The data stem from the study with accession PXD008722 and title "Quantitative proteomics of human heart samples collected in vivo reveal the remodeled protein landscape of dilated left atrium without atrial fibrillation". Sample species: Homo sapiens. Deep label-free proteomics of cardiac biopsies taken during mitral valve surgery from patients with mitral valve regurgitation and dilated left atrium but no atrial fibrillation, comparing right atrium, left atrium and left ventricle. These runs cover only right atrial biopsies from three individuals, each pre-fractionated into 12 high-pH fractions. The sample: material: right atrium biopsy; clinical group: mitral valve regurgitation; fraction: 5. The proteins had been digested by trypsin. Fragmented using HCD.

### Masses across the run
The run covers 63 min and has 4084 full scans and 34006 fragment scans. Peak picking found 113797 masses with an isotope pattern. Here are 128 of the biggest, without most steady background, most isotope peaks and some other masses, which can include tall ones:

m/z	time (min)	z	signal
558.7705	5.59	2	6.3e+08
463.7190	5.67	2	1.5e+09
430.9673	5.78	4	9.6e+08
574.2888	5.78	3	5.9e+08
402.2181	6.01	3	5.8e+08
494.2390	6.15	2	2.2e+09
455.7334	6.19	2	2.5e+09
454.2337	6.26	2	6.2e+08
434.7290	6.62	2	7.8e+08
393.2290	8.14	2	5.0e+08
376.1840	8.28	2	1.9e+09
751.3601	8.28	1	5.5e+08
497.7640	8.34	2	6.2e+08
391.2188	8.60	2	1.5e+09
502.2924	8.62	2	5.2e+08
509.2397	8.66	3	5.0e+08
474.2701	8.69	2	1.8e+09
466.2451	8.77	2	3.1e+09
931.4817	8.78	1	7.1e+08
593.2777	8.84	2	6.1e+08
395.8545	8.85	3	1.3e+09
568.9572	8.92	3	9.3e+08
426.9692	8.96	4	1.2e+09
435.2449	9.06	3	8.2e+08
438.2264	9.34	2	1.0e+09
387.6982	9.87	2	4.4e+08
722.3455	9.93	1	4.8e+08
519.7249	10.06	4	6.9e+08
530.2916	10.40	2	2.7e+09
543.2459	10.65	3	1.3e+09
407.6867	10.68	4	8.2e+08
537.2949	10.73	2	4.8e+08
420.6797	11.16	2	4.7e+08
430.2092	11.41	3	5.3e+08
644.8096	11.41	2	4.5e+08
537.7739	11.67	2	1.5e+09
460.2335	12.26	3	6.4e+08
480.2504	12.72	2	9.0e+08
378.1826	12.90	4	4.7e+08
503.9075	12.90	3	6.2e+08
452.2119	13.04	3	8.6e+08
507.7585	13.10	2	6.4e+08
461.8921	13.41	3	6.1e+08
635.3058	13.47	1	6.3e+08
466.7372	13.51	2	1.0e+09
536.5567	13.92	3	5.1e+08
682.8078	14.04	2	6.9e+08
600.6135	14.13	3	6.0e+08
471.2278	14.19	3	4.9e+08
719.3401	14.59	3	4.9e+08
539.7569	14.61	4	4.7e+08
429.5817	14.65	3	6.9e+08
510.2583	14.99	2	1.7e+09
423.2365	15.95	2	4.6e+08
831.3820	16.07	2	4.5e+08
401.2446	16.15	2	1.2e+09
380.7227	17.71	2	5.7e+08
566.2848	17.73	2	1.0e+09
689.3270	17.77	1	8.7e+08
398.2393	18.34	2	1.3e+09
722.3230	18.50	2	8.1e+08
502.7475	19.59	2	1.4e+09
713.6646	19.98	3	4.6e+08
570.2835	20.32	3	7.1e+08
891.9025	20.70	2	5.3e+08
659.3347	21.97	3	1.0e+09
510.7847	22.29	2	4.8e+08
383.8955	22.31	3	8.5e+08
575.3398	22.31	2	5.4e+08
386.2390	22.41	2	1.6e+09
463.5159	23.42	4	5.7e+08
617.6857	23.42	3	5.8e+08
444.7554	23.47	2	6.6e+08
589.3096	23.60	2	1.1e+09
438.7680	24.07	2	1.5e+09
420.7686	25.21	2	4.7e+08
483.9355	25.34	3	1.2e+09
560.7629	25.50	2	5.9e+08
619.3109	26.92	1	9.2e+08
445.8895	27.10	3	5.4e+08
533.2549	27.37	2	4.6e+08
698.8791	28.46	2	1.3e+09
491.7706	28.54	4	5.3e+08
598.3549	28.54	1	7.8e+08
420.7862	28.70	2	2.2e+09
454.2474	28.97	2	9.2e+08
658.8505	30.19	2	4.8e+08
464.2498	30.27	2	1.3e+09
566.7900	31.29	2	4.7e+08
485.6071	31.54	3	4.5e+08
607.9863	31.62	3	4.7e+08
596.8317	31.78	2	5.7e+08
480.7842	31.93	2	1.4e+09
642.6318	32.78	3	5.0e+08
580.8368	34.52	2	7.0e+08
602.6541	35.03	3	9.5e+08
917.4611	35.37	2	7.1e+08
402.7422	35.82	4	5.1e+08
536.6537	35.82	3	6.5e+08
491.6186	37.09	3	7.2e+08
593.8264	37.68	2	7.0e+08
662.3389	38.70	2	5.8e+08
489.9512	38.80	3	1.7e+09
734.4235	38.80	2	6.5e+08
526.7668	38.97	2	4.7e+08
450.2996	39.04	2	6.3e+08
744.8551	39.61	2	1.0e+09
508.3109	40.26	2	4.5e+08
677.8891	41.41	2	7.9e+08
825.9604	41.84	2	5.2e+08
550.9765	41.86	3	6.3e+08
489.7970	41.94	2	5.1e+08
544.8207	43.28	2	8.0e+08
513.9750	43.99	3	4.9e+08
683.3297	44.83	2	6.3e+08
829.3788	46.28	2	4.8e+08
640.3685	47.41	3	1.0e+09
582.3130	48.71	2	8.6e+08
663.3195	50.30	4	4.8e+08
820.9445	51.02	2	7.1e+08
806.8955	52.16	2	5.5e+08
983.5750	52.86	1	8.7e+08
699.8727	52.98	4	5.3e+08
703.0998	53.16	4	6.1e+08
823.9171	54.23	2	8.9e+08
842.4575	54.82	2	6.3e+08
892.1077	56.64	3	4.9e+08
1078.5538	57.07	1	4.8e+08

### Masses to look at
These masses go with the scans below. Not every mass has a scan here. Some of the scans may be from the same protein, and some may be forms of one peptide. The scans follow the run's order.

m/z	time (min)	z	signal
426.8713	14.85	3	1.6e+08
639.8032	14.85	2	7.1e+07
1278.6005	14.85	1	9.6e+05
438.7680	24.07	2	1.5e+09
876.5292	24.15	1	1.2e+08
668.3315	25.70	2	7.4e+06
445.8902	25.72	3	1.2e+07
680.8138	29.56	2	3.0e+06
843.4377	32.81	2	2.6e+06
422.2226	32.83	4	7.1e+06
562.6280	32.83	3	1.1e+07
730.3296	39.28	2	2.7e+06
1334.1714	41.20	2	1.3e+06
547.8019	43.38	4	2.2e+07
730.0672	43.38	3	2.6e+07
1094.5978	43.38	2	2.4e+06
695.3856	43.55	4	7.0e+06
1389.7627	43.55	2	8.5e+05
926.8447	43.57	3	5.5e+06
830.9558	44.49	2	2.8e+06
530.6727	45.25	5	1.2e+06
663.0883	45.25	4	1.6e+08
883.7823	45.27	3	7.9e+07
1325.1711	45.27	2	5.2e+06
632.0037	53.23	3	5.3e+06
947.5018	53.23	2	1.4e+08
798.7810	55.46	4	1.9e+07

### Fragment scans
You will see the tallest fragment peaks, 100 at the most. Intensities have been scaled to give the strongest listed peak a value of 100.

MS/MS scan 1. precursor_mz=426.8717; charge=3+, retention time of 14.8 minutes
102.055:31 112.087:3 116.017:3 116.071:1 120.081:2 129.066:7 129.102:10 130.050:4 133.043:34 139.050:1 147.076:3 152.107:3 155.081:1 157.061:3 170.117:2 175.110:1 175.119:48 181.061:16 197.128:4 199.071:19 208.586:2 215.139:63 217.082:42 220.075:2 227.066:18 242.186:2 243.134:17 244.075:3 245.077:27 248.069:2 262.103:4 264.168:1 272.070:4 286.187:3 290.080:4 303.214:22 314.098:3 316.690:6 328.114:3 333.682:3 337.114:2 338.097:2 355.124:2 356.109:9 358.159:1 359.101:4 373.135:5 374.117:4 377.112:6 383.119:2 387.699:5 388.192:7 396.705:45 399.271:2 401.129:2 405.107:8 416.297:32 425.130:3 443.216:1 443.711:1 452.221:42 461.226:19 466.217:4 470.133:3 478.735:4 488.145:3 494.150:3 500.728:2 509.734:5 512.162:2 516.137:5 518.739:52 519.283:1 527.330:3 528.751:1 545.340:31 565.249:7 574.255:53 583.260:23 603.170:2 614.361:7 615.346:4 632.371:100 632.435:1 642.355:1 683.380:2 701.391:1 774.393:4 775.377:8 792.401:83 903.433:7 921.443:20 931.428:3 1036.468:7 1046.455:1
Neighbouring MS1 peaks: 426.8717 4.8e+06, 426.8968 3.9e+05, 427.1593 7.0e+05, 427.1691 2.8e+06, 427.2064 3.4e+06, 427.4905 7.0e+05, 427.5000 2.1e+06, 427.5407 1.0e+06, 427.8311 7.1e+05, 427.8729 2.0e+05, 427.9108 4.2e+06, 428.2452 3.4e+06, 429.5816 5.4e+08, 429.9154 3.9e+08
Match: LEDEC[+57.0215]SELKR
Conf.: 99%
Protein: Myosin-7 (MYH7, P12883)
Matched peaks: immonium E 102.055; immonium R-17 112.087; immonium C(cam) 133.043; y1 175.119; internal-SE-18 199.071; a2 215.139; internal-SE 217.082; internal-C[+57.0215]S-28 220.075; internal-ED-18 227.066; internal-LK 242.186; b2 243.134; internal-ED 245.077; internal-C[+57.0215]S 248.069; y4-18^2+ 264.168; internal-EC[+57.0215]-18 272.070; y2-17 286.187; internal-EC[+57.0215] 290.080; y2 303.214; y5^2+ 316.690; internal-EDE-18 356.109; b3 358.159; internal-EC[+57.0215]S-18 359.101; internal-EDE 374.117; internal-EC[+57.0215]S 377.112; y6-18^2+ 387.699; y6-17^2+ 388.192; y6^2+ 396.705; y3-17 399.271; internal-DEC[+57.0215] 405.107; y3 416.297; y7-18^2+ 452.221; y7^2+ 461.226; y8-18^2+ 509.734; y8^2+ 518.739; y4-18 527.330; y4 545.340; y9-18^2+ 574.255; y9^2+ 583.260; y5-18 614.361; y5-17 615.346; y5 632.371; y6-18 774.393; y6-17 775.377; y6 792.401; y7-18 903.433; y7 921.443; y8 1036.468

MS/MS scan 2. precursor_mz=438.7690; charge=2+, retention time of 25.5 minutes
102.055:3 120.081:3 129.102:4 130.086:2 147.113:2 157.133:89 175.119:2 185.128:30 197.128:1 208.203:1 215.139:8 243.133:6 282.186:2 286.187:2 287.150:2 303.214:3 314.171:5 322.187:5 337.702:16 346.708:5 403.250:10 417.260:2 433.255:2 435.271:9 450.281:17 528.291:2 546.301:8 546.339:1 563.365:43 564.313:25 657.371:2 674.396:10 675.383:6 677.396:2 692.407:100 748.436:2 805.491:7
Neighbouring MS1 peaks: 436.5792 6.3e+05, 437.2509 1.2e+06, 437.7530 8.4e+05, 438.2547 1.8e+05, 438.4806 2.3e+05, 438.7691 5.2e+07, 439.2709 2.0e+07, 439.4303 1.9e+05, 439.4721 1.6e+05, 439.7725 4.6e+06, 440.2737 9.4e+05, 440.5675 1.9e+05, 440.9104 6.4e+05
Match: ALELFRK
Conf.: 99%
Protein: Myoglobin (MB, P02144)
Matched peaks: immonium E 102.055; immonium F 120.081; y1-18 129.102; y1-17 130.086; y1 147.113; a2 157.133; b2 185.128; internal-LE-28 215.139; internal-LE 243.133; y4^2+ 282.186; y2-17 286.187; y2 303.214; b3 314.171; y5-18^2+ 337.702; y5^2+ 346.708; y6^2+ 403.250; internal-LFR 417.260; y3-17 433.255; y3 450.281; internal-ELFR 546.301; y4-17 546.339; y4 563.365; y5-18 674.396; y5-17 675.383; y5 692.407; y6 805.491

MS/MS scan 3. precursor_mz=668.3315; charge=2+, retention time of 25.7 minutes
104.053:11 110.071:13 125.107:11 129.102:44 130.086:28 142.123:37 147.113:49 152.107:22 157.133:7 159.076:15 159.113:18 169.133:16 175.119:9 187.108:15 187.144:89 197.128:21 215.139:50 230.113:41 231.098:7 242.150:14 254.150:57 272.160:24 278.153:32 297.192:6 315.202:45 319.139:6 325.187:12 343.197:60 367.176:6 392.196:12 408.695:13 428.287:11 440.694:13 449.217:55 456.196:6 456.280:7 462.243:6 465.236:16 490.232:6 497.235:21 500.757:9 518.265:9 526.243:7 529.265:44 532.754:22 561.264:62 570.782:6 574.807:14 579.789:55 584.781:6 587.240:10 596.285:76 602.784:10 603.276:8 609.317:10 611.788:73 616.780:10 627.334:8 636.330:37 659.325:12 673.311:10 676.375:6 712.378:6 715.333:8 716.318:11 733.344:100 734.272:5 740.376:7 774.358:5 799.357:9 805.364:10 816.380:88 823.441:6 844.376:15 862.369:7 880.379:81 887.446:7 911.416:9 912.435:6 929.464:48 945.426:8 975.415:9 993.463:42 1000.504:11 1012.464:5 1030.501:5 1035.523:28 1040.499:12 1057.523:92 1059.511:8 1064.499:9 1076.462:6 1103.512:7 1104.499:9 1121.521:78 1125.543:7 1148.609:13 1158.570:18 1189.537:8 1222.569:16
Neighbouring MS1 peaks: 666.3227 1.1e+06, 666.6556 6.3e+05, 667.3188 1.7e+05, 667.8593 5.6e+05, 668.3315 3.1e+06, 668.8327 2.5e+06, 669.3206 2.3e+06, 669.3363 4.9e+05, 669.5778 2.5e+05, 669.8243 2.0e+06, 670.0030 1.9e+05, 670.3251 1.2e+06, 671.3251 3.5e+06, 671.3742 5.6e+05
Match: LTGAIM[+15.9949]HFGNMK
Conf.: 99%
Protein: Myosin-7 (MYH7, P12883) (or a close relative)
Matched peaks: immonium M 104.053; immonium H 110.071; y1-18 129.102; y1-17 130.086; y1 147.113; internal-TG 159.076; a2 187.144; b2-18 197.128; b2 215.139; internal-TGA 230.113; internal-GAI 242.150; b3-18 254.150; b3 272.160; y2 278.153; a4 315.202; internal-FGN 319.139; b4-18 325.187; b4 343.197; y6^2+ 367.176; y3 392.196; y7-64^2+ 408.695; a5 428.287; y7^2+ 440.694; y4 449.217; internal-HFGN 456.196; b5 456.280; y8-64^2+ 465.236; y8^2+ 497.235; y9-64^2+ 500.757; y10-64^2+ 529.265; y9^2+ 532.754; y10^2+ 561.264; y11-64^2+ 579.789; y5 596.285; y11-18^2+ 602.784; y11-17^2+ 603.276; y11^2+ 611.788; precursor-64^2+ 636.330; precursor-18^2+ 659.325; b7-64 676.375; a7 712.378; y6-17 716.318; y6 733.344; b7 740.376; y7-64 816.380; b8-64 823.441; y7 880.379; b8 887.446; y8-64 929.464; y8 993.463; y9-64 1000.504; b10-18 1040.499; y10-64 1057.523; y9 1064.499; y10-17 1104.499; y10 1121.521; b11-64 1125.543; y11-64 1158.570; b11 1189.537; y11 1222.569

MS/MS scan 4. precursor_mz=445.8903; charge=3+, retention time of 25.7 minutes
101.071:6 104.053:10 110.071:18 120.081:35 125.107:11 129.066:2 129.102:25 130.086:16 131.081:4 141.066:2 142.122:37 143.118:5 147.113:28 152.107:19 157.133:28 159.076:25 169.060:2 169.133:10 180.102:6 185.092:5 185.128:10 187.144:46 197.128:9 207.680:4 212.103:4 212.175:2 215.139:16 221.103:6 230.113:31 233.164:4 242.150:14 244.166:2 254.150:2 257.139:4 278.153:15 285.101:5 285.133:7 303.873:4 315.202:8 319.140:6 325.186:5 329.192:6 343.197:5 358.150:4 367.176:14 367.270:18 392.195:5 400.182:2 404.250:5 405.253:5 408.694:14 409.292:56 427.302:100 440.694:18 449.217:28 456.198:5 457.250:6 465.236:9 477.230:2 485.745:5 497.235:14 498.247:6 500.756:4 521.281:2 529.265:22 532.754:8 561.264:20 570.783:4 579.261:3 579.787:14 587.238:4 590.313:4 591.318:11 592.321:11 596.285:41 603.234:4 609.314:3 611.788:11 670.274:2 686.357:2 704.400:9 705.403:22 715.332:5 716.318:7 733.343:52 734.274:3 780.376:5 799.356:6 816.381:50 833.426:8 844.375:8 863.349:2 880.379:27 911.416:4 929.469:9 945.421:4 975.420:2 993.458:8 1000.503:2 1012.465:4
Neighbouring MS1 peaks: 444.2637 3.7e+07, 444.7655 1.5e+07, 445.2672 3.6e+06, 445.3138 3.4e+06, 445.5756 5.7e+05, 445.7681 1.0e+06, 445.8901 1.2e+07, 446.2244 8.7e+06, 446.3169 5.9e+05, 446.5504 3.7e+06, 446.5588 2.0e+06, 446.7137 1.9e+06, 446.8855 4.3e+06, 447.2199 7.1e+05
The same neutral mass as scan 3, at another charge and at about the same time. Shared peaks include scan 3's y6^2+, y7, y7^2+, y8, y8^2+, y9^2+, y10^2+ and y11^2+.
Match: LTGAIM[+15.9949]HFGNMK
Conf.: 99%
Protein: Myosin-7 (MYH7, P12883) (or a close relative)
Matched peaks: immonium M 104.053; immonium H 110.071; immonium F 120.081; y1-18 129.102; y1-17 130.086; y1 147.113; a2 187.144; b2-18 197.128; internal-TGA-18 212.103; b2 215.139; internal-TGA 230.113; internal-GAI 242.150; a3 244.166; b3-18 254.150; y2 278.153; a4 315.202; internal-FGN 319.140; b4-18 325.186; b4 343.197; y6^2+ 367.176; y3 392.195; y7-64^2+ 408.694; y7^2+ 440.694; y4 449.217; internal-HFGN 456.198; y8-64^2+ 465.236; y8^2+ 497.235; y9-64^2+ 500.756; y10-64^2+ 529.265; y9^2+ 532.754; y10^2+ 561.264; y5-17 579.261; y11-64^2+ 579.787; y5 596.285; y11^2+ 611.788; y6-17 716.318; y6 733.343; y7-64 816.381; y7-17 863.349; y7 880.379; y8-64 929.469; y8 993.458; y9-64 1000.503
Likely interfering peptide: FGYHFTQQGPR, 3+, precursor 446.55. Ions: y3 329.192; y4 457.250; y6 686.357; y7 833.426

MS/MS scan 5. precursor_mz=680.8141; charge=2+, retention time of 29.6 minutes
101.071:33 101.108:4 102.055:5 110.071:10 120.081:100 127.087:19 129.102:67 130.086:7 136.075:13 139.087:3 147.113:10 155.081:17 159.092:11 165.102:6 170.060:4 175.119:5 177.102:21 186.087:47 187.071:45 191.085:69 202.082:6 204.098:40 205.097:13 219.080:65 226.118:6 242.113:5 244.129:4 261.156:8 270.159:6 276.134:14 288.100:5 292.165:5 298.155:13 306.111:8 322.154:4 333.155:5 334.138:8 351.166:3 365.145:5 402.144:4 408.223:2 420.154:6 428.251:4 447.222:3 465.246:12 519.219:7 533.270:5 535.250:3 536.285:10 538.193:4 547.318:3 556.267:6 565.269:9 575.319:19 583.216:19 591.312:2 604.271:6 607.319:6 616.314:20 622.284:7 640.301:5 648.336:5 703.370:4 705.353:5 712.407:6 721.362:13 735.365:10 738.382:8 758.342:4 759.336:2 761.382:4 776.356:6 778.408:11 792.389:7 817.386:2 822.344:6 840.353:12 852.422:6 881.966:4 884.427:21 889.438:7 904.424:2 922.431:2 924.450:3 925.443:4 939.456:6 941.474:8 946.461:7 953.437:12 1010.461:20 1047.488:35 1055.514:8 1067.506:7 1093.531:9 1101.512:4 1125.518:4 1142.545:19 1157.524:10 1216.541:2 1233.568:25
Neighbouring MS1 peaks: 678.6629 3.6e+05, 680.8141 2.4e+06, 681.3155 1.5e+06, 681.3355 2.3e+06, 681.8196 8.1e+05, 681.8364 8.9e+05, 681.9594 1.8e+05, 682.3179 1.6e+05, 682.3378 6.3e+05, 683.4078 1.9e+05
Match: M[+15.9949]ASNYKELGFQG
Conf.: 99%
Protein: Myoglobin (MB, P02144)
Matched peaks: immonium Q 101.071; immonium K 101.108; immonium E 102.055; immonium F 120.081; immonium Y 136.075; b2-64 155.081; internal-GF-28 177.102; y2-18 186.087; y2-17 187.071; a2 191.085; internal-SN 202.082; y2 204.098; internal-GF 205.097; b2 219.080; b3-64 242.113; internal-FQ 276.134; b3-18 288.100; internal-YK 292.165; b3 306.111; y3-18 333.155; y3-17 334.138; y3 351.166; internal-SNY 365.145; b4-18 402.144; b4 420.154; internal-KELG 428.251; internal-ELGF 447.222; b5-64 519.219; internal-NYKE 535.250; b5 583.216; y7-17 761.382; b7-64 776.356; y7 778.408; b7-18 822.344; b7 840.353; b8-64 889.438; y8-17 924.450; a8 925.443; y8 941.474; b9-64 946.461; b8 953.437; b9 1010.461; y9 1055.514; b10-64 1093.531; y10-17 1125.518; y10 1142.545; b10 1157.524

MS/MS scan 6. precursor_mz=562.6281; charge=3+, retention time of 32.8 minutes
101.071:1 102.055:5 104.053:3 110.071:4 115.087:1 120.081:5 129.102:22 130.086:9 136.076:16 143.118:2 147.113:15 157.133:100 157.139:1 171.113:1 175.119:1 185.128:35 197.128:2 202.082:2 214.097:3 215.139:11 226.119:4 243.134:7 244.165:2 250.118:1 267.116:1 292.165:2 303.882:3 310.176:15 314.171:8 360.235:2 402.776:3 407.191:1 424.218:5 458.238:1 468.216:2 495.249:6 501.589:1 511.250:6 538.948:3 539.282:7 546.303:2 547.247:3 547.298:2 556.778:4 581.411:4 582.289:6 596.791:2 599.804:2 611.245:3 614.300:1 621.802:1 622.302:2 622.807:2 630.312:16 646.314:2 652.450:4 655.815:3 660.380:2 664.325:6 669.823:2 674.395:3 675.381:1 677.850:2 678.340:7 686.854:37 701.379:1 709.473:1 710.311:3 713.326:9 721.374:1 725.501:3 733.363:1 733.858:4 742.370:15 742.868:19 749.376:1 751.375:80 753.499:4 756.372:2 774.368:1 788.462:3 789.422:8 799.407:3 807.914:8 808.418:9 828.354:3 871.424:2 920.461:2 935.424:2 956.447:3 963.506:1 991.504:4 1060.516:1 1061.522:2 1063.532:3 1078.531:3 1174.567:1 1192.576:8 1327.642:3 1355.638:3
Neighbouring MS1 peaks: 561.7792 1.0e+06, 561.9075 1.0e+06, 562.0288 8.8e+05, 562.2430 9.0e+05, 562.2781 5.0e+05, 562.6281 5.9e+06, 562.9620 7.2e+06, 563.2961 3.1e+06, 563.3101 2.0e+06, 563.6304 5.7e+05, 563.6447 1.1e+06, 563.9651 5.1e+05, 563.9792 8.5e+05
Compared with scan 2, this peptide measures about 809.34 Da heavier. Shared peaks include that scan's b2, b3 and y1. Shifted by that mass, divided by the ion's charge: scan 2's y4^2+ to 686.854 (y11^2+ here), y5^2+ to 751.375 (y12^2+ here), y6^2+ to 807.914 (y13^2+ here).
Match: ALELFRKDMASNYK
Conf.: 99%
Protein: Myoglobin (MB, P02144)
Matched peaks: immonium E 102.055; immonium M 104.053; immonium F 120.081; y1-18 129.102; y1-17 130.086; immonium Y 136.076; y1 147.113; a2 157.133; b2 185.128; internal-SN 202.082; internal-LE-28 215.139; internal-LE 243.134; y2-18 292.165; y2 310.176; b3 314.171; y3-17 407.191; y3 424.218; y11^3+ 458.238; y4 511.250; y13^3+ 538.948; internal-ELFR 546.303; internal-FRKD 547.298; y9^2+ 556.778; y5 582.289; y10-17^2+ 621.802; y10^2+ 630.312; y11-18^2+ 677.850; y11-17^2+ 678.340; y11^2+ 686.854; y6 713.326; y12-18^2+ 742.370; y12-17^2+ 742.868; y12^2+ 751.375; y13-17^2+ 799.407; y13^2+ 807.914; y13^2+ M+1 808.418; y7 828.354; y8 956.447

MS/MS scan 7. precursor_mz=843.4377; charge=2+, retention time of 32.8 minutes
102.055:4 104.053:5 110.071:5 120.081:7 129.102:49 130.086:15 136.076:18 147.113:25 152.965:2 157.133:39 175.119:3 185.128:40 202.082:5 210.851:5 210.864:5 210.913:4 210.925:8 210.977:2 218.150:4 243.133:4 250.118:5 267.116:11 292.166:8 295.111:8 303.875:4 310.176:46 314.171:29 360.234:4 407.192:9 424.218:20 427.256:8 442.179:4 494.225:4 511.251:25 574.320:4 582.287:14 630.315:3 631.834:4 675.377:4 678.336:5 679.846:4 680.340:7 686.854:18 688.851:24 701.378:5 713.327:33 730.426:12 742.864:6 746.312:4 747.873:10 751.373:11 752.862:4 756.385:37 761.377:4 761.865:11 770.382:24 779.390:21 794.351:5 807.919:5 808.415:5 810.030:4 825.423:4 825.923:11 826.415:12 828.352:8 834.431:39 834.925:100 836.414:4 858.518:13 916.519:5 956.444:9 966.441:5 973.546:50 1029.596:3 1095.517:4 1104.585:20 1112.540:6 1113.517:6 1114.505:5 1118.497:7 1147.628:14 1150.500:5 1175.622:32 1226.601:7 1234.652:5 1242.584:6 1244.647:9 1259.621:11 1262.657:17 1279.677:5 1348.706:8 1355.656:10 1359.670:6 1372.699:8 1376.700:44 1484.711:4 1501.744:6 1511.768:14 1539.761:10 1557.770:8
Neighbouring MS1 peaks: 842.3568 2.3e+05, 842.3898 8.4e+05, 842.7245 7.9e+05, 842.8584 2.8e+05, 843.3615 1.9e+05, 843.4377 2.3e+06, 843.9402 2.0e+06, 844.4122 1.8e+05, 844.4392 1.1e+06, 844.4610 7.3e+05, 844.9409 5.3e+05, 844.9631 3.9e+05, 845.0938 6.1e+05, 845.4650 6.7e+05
Same neutral mass as scan 6, in a different charge state and at about the same time. Recurring here: that scan's y5, y6, y7, y8, y10^2+, y11^2+, y12^2+ and y13^2+.
Match: ALELFRKDMASNYK
Conf.: 99%
Protein: Myoglobin (MB, P02144)
Matched peaks: immonium E 102.055; immonium M 104.053; immonium F 120.081; y1-18 129.102; y1-17 130.086; immonium Y 136.076; y1 147.113; a2 157.133; b2 185.128; internal-SN 202.082; internal-LE 243.133; y2-18 292.166; y2 310.176; b3 314.171; y3-17 407.192; y3 424.218; b4 427.256; y4-17 494.225; y4 511.251; b5 574.320; y5 582.287; y10^2+ 630.315; b11^2+ 631.834; y11-17^2+ 678.336; b12-18^2+ 679.846; b12-17^2+ 680.340; y11^2+ 686.854; b12^2+ 688.851; y6 713.327; b6 730.426; y12-17^2+ 742.864; y12^2+ 751.373; b13-18^2+ 761.377; b13-17^2+ 761.865; b13^2+ 770.382; y13^2+ 807.919; y13^2+ M+1 808.415; y7 828.352; precursor-18^2+ 834.431; precursor-17^2+ 834.925; b7 858.518; y8 956.444; b8 973.546; y9-17 1095.517; b9 1104.585; a10 1147.628; b10 1175.622; a11 1234.652; y10-17 1242.584; b11-18 1244.647; y10 1259.621; b11 1262.657; a12 1348.706; b12-17 1359.670; y11 1372.699; b12 1376.700; y12-17 1484.711; y12 1501.744; a13 1511.768; b13 1539.761

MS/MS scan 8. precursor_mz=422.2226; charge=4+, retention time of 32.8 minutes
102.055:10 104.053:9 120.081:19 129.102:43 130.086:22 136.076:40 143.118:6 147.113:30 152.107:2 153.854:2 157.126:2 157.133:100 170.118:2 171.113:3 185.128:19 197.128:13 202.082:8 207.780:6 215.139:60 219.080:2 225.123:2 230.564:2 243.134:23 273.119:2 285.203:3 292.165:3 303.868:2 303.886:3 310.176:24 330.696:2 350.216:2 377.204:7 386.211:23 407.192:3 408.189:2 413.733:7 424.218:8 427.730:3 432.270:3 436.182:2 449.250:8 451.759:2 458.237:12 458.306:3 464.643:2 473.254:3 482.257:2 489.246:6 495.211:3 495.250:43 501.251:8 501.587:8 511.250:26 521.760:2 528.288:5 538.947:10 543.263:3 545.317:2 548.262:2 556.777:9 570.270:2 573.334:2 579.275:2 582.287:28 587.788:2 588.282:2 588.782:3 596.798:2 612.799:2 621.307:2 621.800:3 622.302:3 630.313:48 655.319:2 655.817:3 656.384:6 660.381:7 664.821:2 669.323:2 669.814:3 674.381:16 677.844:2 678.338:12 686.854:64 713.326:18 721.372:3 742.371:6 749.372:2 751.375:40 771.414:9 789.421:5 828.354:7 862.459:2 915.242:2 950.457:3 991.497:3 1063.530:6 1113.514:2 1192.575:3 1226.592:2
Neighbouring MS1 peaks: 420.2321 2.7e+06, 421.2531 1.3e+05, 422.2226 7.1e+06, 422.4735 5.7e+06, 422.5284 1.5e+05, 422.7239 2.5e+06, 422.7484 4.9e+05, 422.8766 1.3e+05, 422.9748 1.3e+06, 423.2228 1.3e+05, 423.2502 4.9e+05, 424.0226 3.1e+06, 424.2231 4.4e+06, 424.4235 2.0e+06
Same neutral mass as scan 7, at another charge and at about the same time. The peaks in common include that scan's y3, y4, y5, y6, y7, y10^2+, y11^2+ and y12^2+.
Match: ALELFRKDMASNYK
Conf.: 99%
Protein: Myoglobin (MB, P02144)
Matched peaks: immonium E 102.055; immonium M 104.053; immonium F 120.081; y1-18 129.102; y1-17 130.086; immonium Y 136.076; y1 147.113; a2 157.133; b2 185.128; internal-SN 202.082; internal-LE-28 215.139; internal-LE-18 225.123; internal-LE 243.134; internal-ASN 273.119; internal-RK 285.203; y2-18 292.165; y2 310.176; y3-17 407.192; y3 424.218; internal-FRK 432.270; internal-ASNY 436.182; y11^3+ 458.237; y12^3+ 501.251; y12^3+ M+1 501.587; y4 511.250; y13^3+ 538.947; y9-17^2+ 548.262; y9^2+ 556.777; y5 582.287; y10-18^2+ 621.307; y10-17^2+ 621.800; y10-17^2+ M+1 622.302; y10^2+ 630.313; y11-18^2+ 677.844; y11-17^2+ 678.338; y11^2+ 686.854; y6 713.326; y12-18^2+ 742.371; y12^2+ 751.375; y7 828.354

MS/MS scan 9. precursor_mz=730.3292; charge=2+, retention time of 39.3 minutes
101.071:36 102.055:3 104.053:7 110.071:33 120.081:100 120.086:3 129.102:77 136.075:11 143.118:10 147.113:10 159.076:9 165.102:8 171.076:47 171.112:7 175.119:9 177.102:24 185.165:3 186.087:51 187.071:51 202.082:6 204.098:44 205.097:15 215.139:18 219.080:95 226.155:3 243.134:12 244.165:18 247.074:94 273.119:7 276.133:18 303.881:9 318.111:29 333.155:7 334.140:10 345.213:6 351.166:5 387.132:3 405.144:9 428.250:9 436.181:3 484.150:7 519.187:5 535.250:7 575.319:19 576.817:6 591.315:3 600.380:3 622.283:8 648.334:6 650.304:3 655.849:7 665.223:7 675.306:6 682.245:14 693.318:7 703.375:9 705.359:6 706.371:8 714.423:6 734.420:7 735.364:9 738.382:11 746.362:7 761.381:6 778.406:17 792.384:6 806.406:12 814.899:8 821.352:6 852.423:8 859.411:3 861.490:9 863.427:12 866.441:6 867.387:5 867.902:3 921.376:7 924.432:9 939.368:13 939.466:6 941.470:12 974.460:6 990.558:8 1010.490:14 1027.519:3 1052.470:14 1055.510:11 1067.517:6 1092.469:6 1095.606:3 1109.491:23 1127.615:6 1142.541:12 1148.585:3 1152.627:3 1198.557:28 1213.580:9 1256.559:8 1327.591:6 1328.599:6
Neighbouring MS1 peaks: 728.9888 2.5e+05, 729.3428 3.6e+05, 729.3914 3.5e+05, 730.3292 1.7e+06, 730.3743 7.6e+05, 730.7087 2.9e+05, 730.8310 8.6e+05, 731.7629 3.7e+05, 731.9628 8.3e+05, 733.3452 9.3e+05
Against scan 5, this peptide measures about 99.03 Da heavier. The peaks in common include scan 5's y2, y3, y7, y8, y9 and y10. Shifted by that mass: that scan's b2 to 318.111 (b3 here), b3 to 405.144 (b4 here), b4 to 519.187 (b5 here), b5 to 682.245 (b6 here), b8 to 1052.470 (b9 here).
Match: DMASNYKELGFQG
Conf.: 99%
Protein: Myoglobin (MB, P02144)
Matched peaks: immonium Q 101.071; immonium E 102.055; immonium M 104.053; immonium F 120.081; immonium Y 136.075; internal-LG-28 143.118; internal-AS 159.076; internal-LG 171.112; internal-GF-28 177.102; y2-18 186.087; y2-17 187.071; internal-SN 202.082; y2 204.098; internal-GF 205.097; internal-EL-28 215.139; a2 219.080; internal-EL 243.134; b2 247.074; internal-ASN 273.119; internal-FQ 276.133; b3 318.111; y3-18 333.155; y3-17 334.140; y3 351.166; b4-18 387.132; b4 405.144; internal-ASNY 436.181; b5 519.187; internal-NYKE 535.250; b6-17 665.223; b6 682.245; y7-17 761.381; y7 778.406; b8-18 921.376; y8 941.470; b9 1052.470; y9 1055.510; b10-17 1092.469; b10 1109.491; y10 1142.541; y11 1213.580; b11 1256.559; y12-17 1327.591; y12-17 M+1 1328.599
Likely interfering peptide: LKGEM[+15.9949]MDLQHGSLFLQTPK, 3+, precursor 730.37. Ions: y1 147.113; y2 244.165; y3 345.213; b4 428.250; b7 821.352; y9 990.558; y10 1127.615

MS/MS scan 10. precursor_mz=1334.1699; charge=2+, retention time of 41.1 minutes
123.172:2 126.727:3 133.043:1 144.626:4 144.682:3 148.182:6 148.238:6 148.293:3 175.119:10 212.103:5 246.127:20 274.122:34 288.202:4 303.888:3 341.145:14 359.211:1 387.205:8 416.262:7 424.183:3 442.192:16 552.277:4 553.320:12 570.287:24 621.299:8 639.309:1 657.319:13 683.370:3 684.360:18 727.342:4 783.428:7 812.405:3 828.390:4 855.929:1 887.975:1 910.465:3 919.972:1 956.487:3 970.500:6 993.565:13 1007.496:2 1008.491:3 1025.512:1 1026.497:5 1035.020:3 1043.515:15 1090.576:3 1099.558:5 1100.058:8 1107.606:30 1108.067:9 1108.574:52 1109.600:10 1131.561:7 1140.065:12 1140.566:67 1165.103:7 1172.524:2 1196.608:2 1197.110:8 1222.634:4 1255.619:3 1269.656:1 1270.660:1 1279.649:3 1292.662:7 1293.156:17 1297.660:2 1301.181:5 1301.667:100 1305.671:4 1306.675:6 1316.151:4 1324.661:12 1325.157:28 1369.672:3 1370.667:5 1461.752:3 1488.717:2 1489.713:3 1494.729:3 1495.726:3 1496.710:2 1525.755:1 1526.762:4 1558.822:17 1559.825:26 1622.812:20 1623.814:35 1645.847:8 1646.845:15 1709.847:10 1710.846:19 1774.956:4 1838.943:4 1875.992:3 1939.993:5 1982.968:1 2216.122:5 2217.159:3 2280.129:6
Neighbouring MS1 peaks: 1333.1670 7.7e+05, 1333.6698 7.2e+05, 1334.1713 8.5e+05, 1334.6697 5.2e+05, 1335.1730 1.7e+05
Match: C[+57.0215]IIPNETKSPGVM[+15.9949]DNPLVMHQLR with an M+2 precursor
Conf.: 99%
Protein: Myosin-7 (MYH7, P12883)
Matched peaks: a1 133.043; y1 175.119; a2 246.127; b2 274.122; y2 288.202; internal-PNE 341.145; a3 359.211; b3 387.205; y3 416.262; internal-PNET 442.192; y4 553.320; internal-PNETK 570.287; internal-PNETKS 657.319; y5 684.360; b6 727.342; y6 783.428; b7 828.390; y16-18^2+ 910.465; b8 956.487; y8 993.565; b9-18 1025.512; b9-17 1026.497; b9 1043.515; y9-17 1090.576; y9 1107.606; y20-64^2+ 1108.067; y20-64^2+ M+1 1108.574; y20-17^2+ 1131.561; y20^2+ 1140.065; b10 1140.566; y21^2+ 1196.608; y21^2+ M+1 1197.110; y10 1222.634; y11-64 1305.671; y11-64 M+1 1306.675; precursor-17^2+ 1324.661; precursor-17^2+ M+1 1325.157; y11 1369.672; y11 M+1 1370.667; y13-64 1461.752; b14-64 1494.729; b14-64 M+1 1495.726; y13 1525.755; y13 M+1 1526.762; y14-64 1558.822; y14-64 M+1 1559.825; y14 1622.812; y14 M+1 1623.814; y15-64 1645.847; y15-64 M+1 1646.845; y15 1709.847; y15 M+1 1710.846

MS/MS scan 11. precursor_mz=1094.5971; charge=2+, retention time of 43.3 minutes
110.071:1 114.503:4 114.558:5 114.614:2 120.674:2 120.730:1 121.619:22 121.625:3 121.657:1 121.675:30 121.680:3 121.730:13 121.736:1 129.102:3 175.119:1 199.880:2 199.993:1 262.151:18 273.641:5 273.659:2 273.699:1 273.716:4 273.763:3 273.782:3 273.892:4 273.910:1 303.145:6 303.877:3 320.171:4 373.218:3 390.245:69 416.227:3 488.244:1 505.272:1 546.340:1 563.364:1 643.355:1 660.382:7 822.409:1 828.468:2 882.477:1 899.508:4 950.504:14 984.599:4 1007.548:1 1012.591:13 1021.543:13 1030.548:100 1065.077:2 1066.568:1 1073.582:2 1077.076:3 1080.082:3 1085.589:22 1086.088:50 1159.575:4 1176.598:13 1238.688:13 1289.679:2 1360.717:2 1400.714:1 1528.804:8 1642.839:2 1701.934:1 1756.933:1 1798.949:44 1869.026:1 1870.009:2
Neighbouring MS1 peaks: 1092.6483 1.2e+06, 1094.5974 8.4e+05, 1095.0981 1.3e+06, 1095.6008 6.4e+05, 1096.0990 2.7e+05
Match: YRILNPAAIPEGQFIDSRK
Conf.: 99%
Protein: Myosin-7 (MYH7, P12883)
Matched peaks: y1-18 129.102; b2-17 303.145; b2 320.171; y3-17 373.218; y3 390.245; b3-17 416.227; y4-17 488.244; y4 505.272; b4 546.340; b5-17 643.355; b5 660.382; b7 828.468; b8-17 882.477; b8 899.508; y8 950.504; a9 984.599; b9 1012.591; b18^2+ 1021.543; precursor-18^2+ 1085.589; precursor-17^2+ 1086.088; y10-17 1159.575; y10 1176.598; b11 1238.688; y11 1289.679; y12 1360.717; y14 1528.804; y15 1642.839; b16 1798.949; y17 1869.026

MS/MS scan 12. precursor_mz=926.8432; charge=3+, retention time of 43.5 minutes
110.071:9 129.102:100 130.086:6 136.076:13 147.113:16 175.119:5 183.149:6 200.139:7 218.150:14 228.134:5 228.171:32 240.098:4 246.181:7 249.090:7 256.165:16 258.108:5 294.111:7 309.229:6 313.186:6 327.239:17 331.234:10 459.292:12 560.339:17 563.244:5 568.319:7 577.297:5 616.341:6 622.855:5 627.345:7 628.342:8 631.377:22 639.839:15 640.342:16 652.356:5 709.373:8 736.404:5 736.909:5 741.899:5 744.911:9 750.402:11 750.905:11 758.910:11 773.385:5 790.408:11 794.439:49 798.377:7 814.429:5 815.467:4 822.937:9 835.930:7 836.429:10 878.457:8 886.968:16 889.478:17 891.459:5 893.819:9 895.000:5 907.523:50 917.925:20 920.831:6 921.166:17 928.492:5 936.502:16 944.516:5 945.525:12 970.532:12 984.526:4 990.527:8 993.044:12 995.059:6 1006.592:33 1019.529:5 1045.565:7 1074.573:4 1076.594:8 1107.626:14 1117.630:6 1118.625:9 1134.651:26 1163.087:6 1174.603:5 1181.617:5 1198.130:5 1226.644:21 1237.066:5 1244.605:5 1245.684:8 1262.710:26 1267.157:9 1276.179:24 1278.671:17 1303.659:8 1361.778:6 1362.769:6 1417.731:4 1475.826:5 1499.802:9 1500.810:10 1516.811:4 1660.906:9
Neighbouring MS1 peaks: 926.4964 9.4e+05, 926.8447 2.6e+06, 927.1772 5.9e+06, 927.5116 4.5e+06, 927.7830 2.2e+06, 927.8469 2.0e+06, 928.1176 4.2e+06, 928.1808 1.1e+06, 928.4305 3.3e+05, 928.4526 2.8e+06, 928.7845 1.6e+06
Match: VKVGNEYVTKGQNVQQVIYATGALAK
Conf.: 99%
Protein: Myosin-7 (MYH7, P12883)
Matched peaks: y1-18 129.102; y1-17 130.086; immonium Y 136.076; y1 147.113; y2-18 200.139; y2 218.150; internal-VQ 228.134; b2 228.171; internal-ALA 256.165; b3-18 309.229; internal-GALA 313.186; b3 327.239; y3 331.234; y5 459.292; y6 560.339; y12-18^2+ 622.855; b6 627.345; y7 631.377; b12^2+ 652.356; b13^2+ 709.373; b14-17^2+ 750.402; b14-17^2+ M+1 750.905; b14^2+ 758.910; b7-17 773.385; b7 790.408; y8 794.439; b15-17^2+ 814.429; b15^2+ 822.937; b16-17^2+ 878.457; b16^2+ 886.968; b8 889.478; y25^3+ 893.819; y17^2+ 895.000; y9 907.523; precursor-18^3+ 920.831; precursor-17^3+ 921.166; b17^2+ 936.502; y18^2+ 945.525; b18-17^2+ 984.526; b9 990.527; b18^2+ 993.044; y19^2+ 995.059; y10 1006.592; b19^2+ 1074.573; y20^2+ 1076.594; y11-17 1117.630; b10 1118.625; y11 1134.651; y22^2+ 1198.130; y23^2+ 1226.644; y12-17 1245.684; y12 1262.710; y24^2+ 1276.179; y13 1361.778; b13 1417.731; y14 1475.826; b14 1516.811; y16 1660.906

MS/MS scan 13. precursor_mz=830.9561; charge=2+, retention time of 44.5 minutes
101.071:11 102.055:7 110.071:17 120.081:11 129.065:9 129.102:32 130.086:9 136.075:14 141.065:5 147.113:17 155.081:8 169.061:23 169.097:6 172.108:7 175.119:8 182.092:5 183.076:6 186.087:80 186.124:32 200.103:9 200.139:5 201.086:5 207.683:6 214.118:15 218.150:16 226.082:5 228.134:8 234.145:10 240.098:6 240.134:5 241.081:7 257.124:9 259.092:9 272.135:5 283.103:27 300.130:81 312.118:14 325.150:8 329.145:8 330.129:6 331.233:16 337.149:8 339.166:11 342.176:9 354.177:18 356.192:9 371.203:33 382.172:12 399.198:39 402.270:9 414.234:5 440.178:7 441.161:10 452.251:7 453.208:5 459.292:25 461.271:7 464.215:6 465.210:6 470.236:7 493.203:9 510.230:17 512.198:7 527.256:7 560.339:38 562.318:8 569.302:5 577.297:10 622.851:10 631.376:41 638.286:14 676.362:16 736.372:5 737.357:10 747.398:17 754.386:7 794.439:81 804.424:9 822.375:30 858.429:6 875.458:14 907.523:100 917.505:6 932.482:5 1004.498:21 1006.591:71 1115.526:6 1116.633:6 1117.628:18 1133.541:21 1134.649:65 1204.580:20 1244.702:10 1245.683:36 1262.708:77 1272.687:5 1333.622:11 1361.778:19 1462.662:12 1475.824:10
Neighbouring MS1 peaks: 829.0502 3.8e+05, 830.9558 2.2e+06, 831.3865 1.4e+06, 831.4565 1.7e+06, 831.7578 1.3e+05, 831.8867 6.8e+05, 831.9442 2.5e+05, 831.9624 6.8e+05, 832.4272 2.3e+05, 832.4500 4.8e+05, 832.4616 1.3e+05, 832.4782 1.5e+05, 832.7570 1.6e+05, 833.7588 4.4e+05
Against scan 12, the neutral mass is about 1117.61 Da lighter. Recurring here: scan 12's y7, y8, y9, y10, y11, y12, y13 and y14. Moved by the same mass: that scan's b14 to 399.198 (b4 here).
Match: GQNVQQVIYATGALAK
Conf.: 99%
Protein: Myosin-7 (MYH7, P12883)
Matched peaks: immonium Q 101.071; internal-GA 129.065; y1-18 129.102; y1-17 130.086; immonium Y 136.075; y1 147.113; b2-17 169.061; b2 186.087; internal-NV-28 186.124; y2-18 200.139; internal-NV 214.118; y2 218.150; internal-VQ 228.134; internal-QQ 257.124; a3 272.135; b3-17 283.103; b3 300.130; y3 331.233; internal-QNV 342.176; internal-VQQ 356.192; a4 371.203; b4-17 382.172; b4 399.198; y4 402.270; y5 459.292; internal-QNVQ 470.236; b5-17 510.230; b5 527.256; y6 560.339; y12-18^2+ 622.851; y7 631.376; b6-17 638.286; b7-18 736.372; b7-17 737.357; b7 754.386; y8 794.439; y9 907.523; y10 1006.591; y11-18 1116.633; y11-17 1117.628; y11 1134.649; y12-18 1244.702; y12-17 1245.683; y12 1262.708; y13 1361.778; y14 1475.824
Likely interfering peptide: QAEEAEEQANTNLSK, 2+, precursor 831.38. Ions: b2 200.103; y2 234.145; b3 329.145; y4 461.271; y5 562.318; y6 676.362; y7 747.398; y8 875.458; y9 1004.498; y10 1133.541; y11 1204.580; y12 1333.622; y13 1462.662

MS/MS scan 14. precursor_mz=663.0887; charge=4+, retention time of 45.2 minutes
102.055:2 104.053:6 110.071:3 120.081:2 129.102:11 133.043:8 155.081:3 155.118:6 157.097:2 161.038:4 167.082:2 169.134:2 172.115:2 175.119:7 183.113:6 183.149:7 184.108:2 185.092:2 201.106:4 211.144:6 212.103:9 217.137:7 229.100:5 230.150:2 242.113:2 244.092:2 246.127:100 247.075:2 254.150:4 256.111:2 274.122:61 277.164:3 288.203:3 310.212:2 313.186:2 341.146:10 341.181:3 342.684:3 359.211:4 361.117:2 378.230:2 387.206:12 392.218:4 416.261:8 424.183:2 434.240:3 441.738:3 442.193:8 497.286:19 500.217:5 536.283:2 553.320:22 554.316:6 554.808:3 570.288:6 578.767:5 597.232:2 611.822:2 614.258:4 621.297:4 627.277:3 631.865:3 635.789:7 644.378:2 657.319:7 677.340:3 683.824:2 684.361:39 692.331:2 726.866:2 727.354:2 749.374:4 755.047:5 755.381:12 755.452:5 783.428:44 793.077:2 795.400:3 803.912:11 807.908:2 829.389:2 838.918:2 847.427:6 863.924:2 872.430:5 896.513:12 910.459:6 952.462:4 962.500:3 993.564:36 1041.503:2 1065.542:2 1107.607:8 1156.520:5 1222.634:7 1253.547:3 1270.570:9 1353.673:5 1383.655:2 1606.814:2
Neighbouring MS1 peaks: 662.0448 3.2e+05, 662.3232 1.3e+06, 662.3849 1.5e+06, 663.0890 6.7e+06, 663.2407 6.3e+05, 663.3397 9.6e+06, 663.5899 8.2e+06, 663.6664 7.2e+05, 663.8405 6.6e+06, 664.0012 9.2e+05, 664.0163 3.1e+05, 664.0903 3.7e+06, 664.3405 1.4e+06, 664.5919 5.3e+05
Match: C[+57.0215]IIPNETKSPGVMDNPLVMHQLR
Conf.: 99%
Protein: Myosin-7 (MYH7, P12883)
Matched peaks: immonium E 102.055; immonium M 104.053; immonium H 110.071; internal-GV-28 129.102; a1 133.043; internal-PG 155.081; internal-GV 157.097; internal-SP-18 167.082; y1 175.119; internal-IP-28 183.149; internal-PN-28 184.108; internal-SP 185.092; internal-IP 211.144; internal-PN 212.103; internal-TK 230.150; internal-SPG 242.113; internal-NE 244.092; a2 246.127; internal-MD 247.075; internal-PGV 254.150; b2-18 256.111; b2 274.122; y4^2+ 277.164; y2 288.203; internal-PLV 310.212; internal-KSP 313.186; internal-PNE 341.146; internal-SPGV 341.181; y5^2+ 342.684; a3 359.211; internal-MDN 361.117; b3 387.206; y6^2+ 392.218; y3 416.261; internal-PNET 442.193; y8^2+ 497.286; internal-PGVMD 500.217; y14^3+ 536.283; y4 553.320; internal-PNETK 570.288; y10^2+ 611.822; internal-PGVMDN 614.258; internal-PNETKS 657.319; y11^2+ 677.340; y5 684.361; y20^3+ 755.047; y13^2+ 755.381; y6 783.428; y14-17^2+ 795.400; y14^2+ 803.912; y15-17^2+ 838.918; y15^2+ 847.427; y7 896.513; y8 993.564; y9 1107.607; y10 1222.634; y11 1353.673; y14 1606.814

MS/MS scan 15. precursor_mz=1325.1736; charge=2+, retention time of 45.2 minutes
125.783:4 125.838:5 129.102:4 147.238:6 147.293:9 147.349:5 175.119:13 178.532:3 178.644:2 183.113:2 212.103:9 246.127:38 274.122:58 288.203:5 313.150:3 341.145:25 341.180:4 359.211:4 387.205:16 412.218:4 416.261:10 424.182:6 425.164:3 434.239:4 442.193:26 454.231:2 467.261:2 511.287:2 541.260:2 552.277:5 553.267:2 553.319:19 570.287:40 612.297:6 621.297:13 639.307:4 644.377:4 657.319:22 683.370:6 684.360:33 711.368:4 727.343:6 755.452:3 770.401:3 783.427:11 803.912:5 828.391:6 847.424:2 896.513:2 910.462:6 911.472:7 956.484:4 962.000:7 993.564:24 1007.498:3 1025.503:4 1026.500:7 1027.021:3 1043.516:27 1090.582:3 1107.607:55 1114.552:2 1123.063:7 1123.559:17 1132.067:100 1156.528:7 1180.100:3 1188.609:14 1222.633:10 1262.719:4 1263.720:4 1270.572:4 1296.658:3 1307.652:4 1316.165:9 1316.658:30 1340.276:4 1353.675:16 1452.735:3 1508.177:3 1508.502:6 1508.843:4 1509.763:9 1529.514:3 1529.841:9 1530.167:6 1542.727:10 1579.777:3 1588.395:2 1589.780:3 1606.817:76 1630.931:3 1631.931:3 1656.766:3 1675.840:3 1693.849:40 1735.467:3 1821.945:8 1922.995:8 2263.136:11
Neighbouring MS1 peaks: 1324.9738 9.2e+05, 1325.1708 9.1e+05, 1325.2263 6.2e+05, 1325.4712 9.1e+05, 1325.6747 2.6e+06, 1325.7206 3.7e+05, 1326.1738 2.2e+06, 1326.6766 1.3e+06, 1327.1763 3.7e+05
The same neutral mass as scan 14, at another charge and at about the same time. The peaks in common include scan 14's y7, y8, y9, y10, y11, y14, y14^2+ and y15^2+.
Match: C[+57.0215]IIPNETKSPGVMDNPLVMHQLR
Conf.: 99%
Protein: Myosin-7 (MYH7, P12883)
Matched peaks: y1 175.119; internal-PN 212.103; a2 246.127; b2 274.122; y2 288.203; internal-PNE 341.145; internal-SPGV 341.180; a3 359.211; b3 387.205; y3 416.261; internal-PNET 442.193; internal-IPNE 454.231; y4 553.319; internal-PNETK 570.287; internal-PNETKS 657.319; y5 684.360; b6 727.343; y6 783.427; y14^2+ 803.912; b7 828.391; y15^2+ 847.424; y7 896.513; y16^2+ 911.472; b8 956.484; y17^2+ 962.000; y8 993.564; b9-18 1025.503; b9-17 1026.500; b9 1043.516; y9-17 1090.582; y9 1107.607; y20-18^2+ 1123.063; y20-18^2+ M+1 1123.559; y20^2+ 1132.067; y21-17^2+ 1180.100; y21^2+ 1188.609; y10 1222.633; b12 1296.658; precursor-18^2+ 1316.165; precursor-17^2+ 1316.658; y11 1353.675; y12 1452.735; y13 1509.763; b14 1542.727; y14-17 1589.780; y14 1606.817; b15 1656.766; y15-18 1675.840; y15 1693.849; y16 1821.945; y17 1922.995; y20 2263.136

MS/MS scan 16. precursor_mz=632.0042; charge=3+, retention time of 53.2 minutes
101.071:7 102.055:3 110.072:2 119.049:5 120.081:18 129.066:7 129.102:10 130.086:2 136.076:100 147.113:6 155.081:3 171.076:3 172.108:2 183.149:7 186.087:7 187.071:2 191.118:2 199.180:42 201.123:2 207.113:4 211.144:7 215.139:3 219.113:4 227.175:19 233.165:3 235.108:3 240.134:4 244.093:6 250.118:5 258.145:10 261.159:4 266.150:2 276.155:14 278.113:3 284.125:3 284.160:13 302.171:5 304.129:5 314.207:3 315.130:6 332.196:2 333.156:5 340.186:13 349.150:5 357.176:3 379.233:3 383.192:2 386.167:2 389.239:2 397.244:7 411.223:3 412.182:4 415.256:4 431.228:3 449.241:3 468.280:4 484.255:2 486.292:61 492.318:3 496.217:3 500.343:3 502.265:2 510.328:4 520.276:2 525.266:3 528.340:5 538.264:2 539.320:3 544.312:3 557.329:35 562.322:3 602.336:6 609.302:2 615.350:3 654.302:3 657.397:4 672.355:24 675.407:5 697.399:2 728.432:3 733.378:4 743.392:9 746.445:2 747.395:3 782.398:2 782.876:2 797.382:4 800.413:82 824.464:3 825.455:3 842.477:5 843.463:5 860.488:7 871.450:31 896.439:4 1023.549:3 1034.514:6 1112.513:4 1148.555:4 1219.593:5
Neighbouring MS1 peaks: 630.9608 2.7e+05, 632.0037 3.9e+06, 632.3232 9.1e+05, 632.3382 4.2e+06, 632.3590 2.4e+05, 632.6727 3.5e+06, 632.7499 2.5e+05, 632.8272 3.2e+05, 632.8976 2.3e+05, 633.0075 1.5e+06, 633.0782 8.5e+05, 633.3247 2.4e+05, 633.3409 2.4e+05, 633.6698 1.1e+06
Match: LLSTLFANYAGADAPIEK
Conf.: 99%
Protein: Myosin-7 (MYH7, P12883)
Matched peaks: internal-AG-28 101.071; immonium E 102.055; immonium F 120.081; internal-AG 129.066; y1-18 129.102; y1-17 130.086; immonium Y 136.076; y1 147.113; internal-PI-28 183.149; internal-AN 186.087; internal-AD 187.071; internal-FA-28 191.118; a2 199.180; internal-LS 201.123; internal-YA-28 207.113; internal-PI 211.144; internal-TL 215.139; internal-FA 219.113; b2 227.175; internal-LF-28 233.165; internal-YA 235.108; internal-GAD 244.093; internal-NY-28 250.118; y2-18 258.145; internal-LF 261.159; y2 276.155; internal-NY 278.113; internal-DAP 284.125; internal-LST-18 284.160; internal-LST 302.171; b3 314.207; internal-AGAD 315.130; internal-LFA 332.196; internal-FAN 333.156; internal-PIE 340.186; internal-ANY 349.150; y3 389.239; b4-18 397.244; internal-APIE 411.223; b4 415.256; internal-STLF 449.241; y4-18 468.280; y4 486.292; internal-FANY 496.217; a5 500.343; b5-18 510.328; b5 528.340; y5-18 539.320; y5 557.329; b6-18 657.397; y6 672.355; b6 675.407; b7-18 728.432; y7 743.392; b7 746.445; y8-18 782.398; y8 800.413; b8-18 842.477; b8-17 843.463; b8 860.488; y9 871.450; b9 1023.549; y10 1034.514; y11 1148.555; y12 1219.593

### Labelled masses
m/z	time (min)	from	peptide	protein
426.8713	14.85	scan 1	LEDEC[+57.0215]SELKR	MYH7
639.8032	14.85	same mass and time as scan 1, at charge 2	LEDEC[+57.0215]SELKR	MYH7
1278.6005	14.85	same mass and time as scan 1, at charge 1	LEDEC[+57.0215]SELKR	MYH7
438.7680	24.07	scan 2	ALELFRK	MB
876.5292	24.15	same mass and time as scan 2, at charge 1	ALELFRK	MB
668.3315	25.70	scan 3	LTGAIM[+15.9949]HFGNMK	MYH7 (or a close relative)
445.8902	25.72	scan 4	LTGAIM[+15.9949]HFGNMK	MYH7 (or a close relative)
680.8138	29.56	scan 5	M[+15.9949]ASNYKELGFQG	MB
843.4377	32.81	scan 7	ALELFRKDMASNYK	MB
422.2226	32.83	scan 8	ALELFRKDMASNYK	MB
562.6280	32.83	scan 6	ALELFRKDMASNYK	MB
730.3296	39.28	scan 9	DMASNYKELGFQG	MB
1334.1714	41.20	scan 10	C[+57.0215]IIPNETKSPGVM[+15.9949]DNPLVMHQLR with an M+2 precursor	MYH7
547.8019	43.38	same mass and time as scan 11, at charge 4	YRILNPAAIPEGQFIDSRK	MYH7
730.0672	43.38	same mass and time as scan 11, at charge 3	YRILNPAAIPEGQFIDSRK	MYH7
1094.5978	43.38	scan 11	YRILNPAAIPEGQFIDSRK	MYH7
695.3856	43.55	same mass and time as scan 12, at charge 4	VKVGNEYVTKGQNVQQVIYATGALAK	MYH7
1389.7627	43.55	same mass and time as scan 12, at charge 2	VKVGNEYVTKGQNVQQVIYATGALAK	MYH7
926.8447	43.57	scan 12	VKVGNEYVTKGQNVQQVIYATGALAK	MYH7
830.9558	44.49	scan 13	GQNVQQVIYATGALAK	MYH7
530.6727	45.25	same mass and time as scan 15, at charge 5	C[+57.0215]IIPNETKSPGVMDNPLVMHQLR	MYH7
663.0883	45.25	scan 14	C[+57.0215]IIPNETKSPGVMDNPLVMHQLR	MYH7
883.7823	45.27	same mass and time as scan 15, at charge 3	C[+57.0215]IIPNETKSPGVMDNPLVMHQLR	MYH7
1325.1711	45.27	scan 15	C[+57.0215]IIPNETKSPGVMDNPLVMHQLR	MYH7
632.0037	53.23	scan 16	LLSTLFANYAGADAPIEK	MYH7
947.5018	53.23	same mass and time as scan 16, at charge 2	LLSTLFANYAGADAPIEK	MYH7
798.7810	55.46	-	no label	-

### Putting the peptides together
- Scans 1, 3, 4, 10, 11, 12, 13, 14, 15 and 16: 7 peptides of Myosin-7 (MYH7, P12883). These scans cover residues 352-363, 404-429, 616-633, 672-694, 722-740 and 943-952 of its 1935 residues. 1 of the peptides could also come from a close relative.
- Scans 2, 5, 6, 7, 8 and 9: 4 peptides of Myoglobin (MB, P02144). These scans cover residues 135-154 of its 154 residues.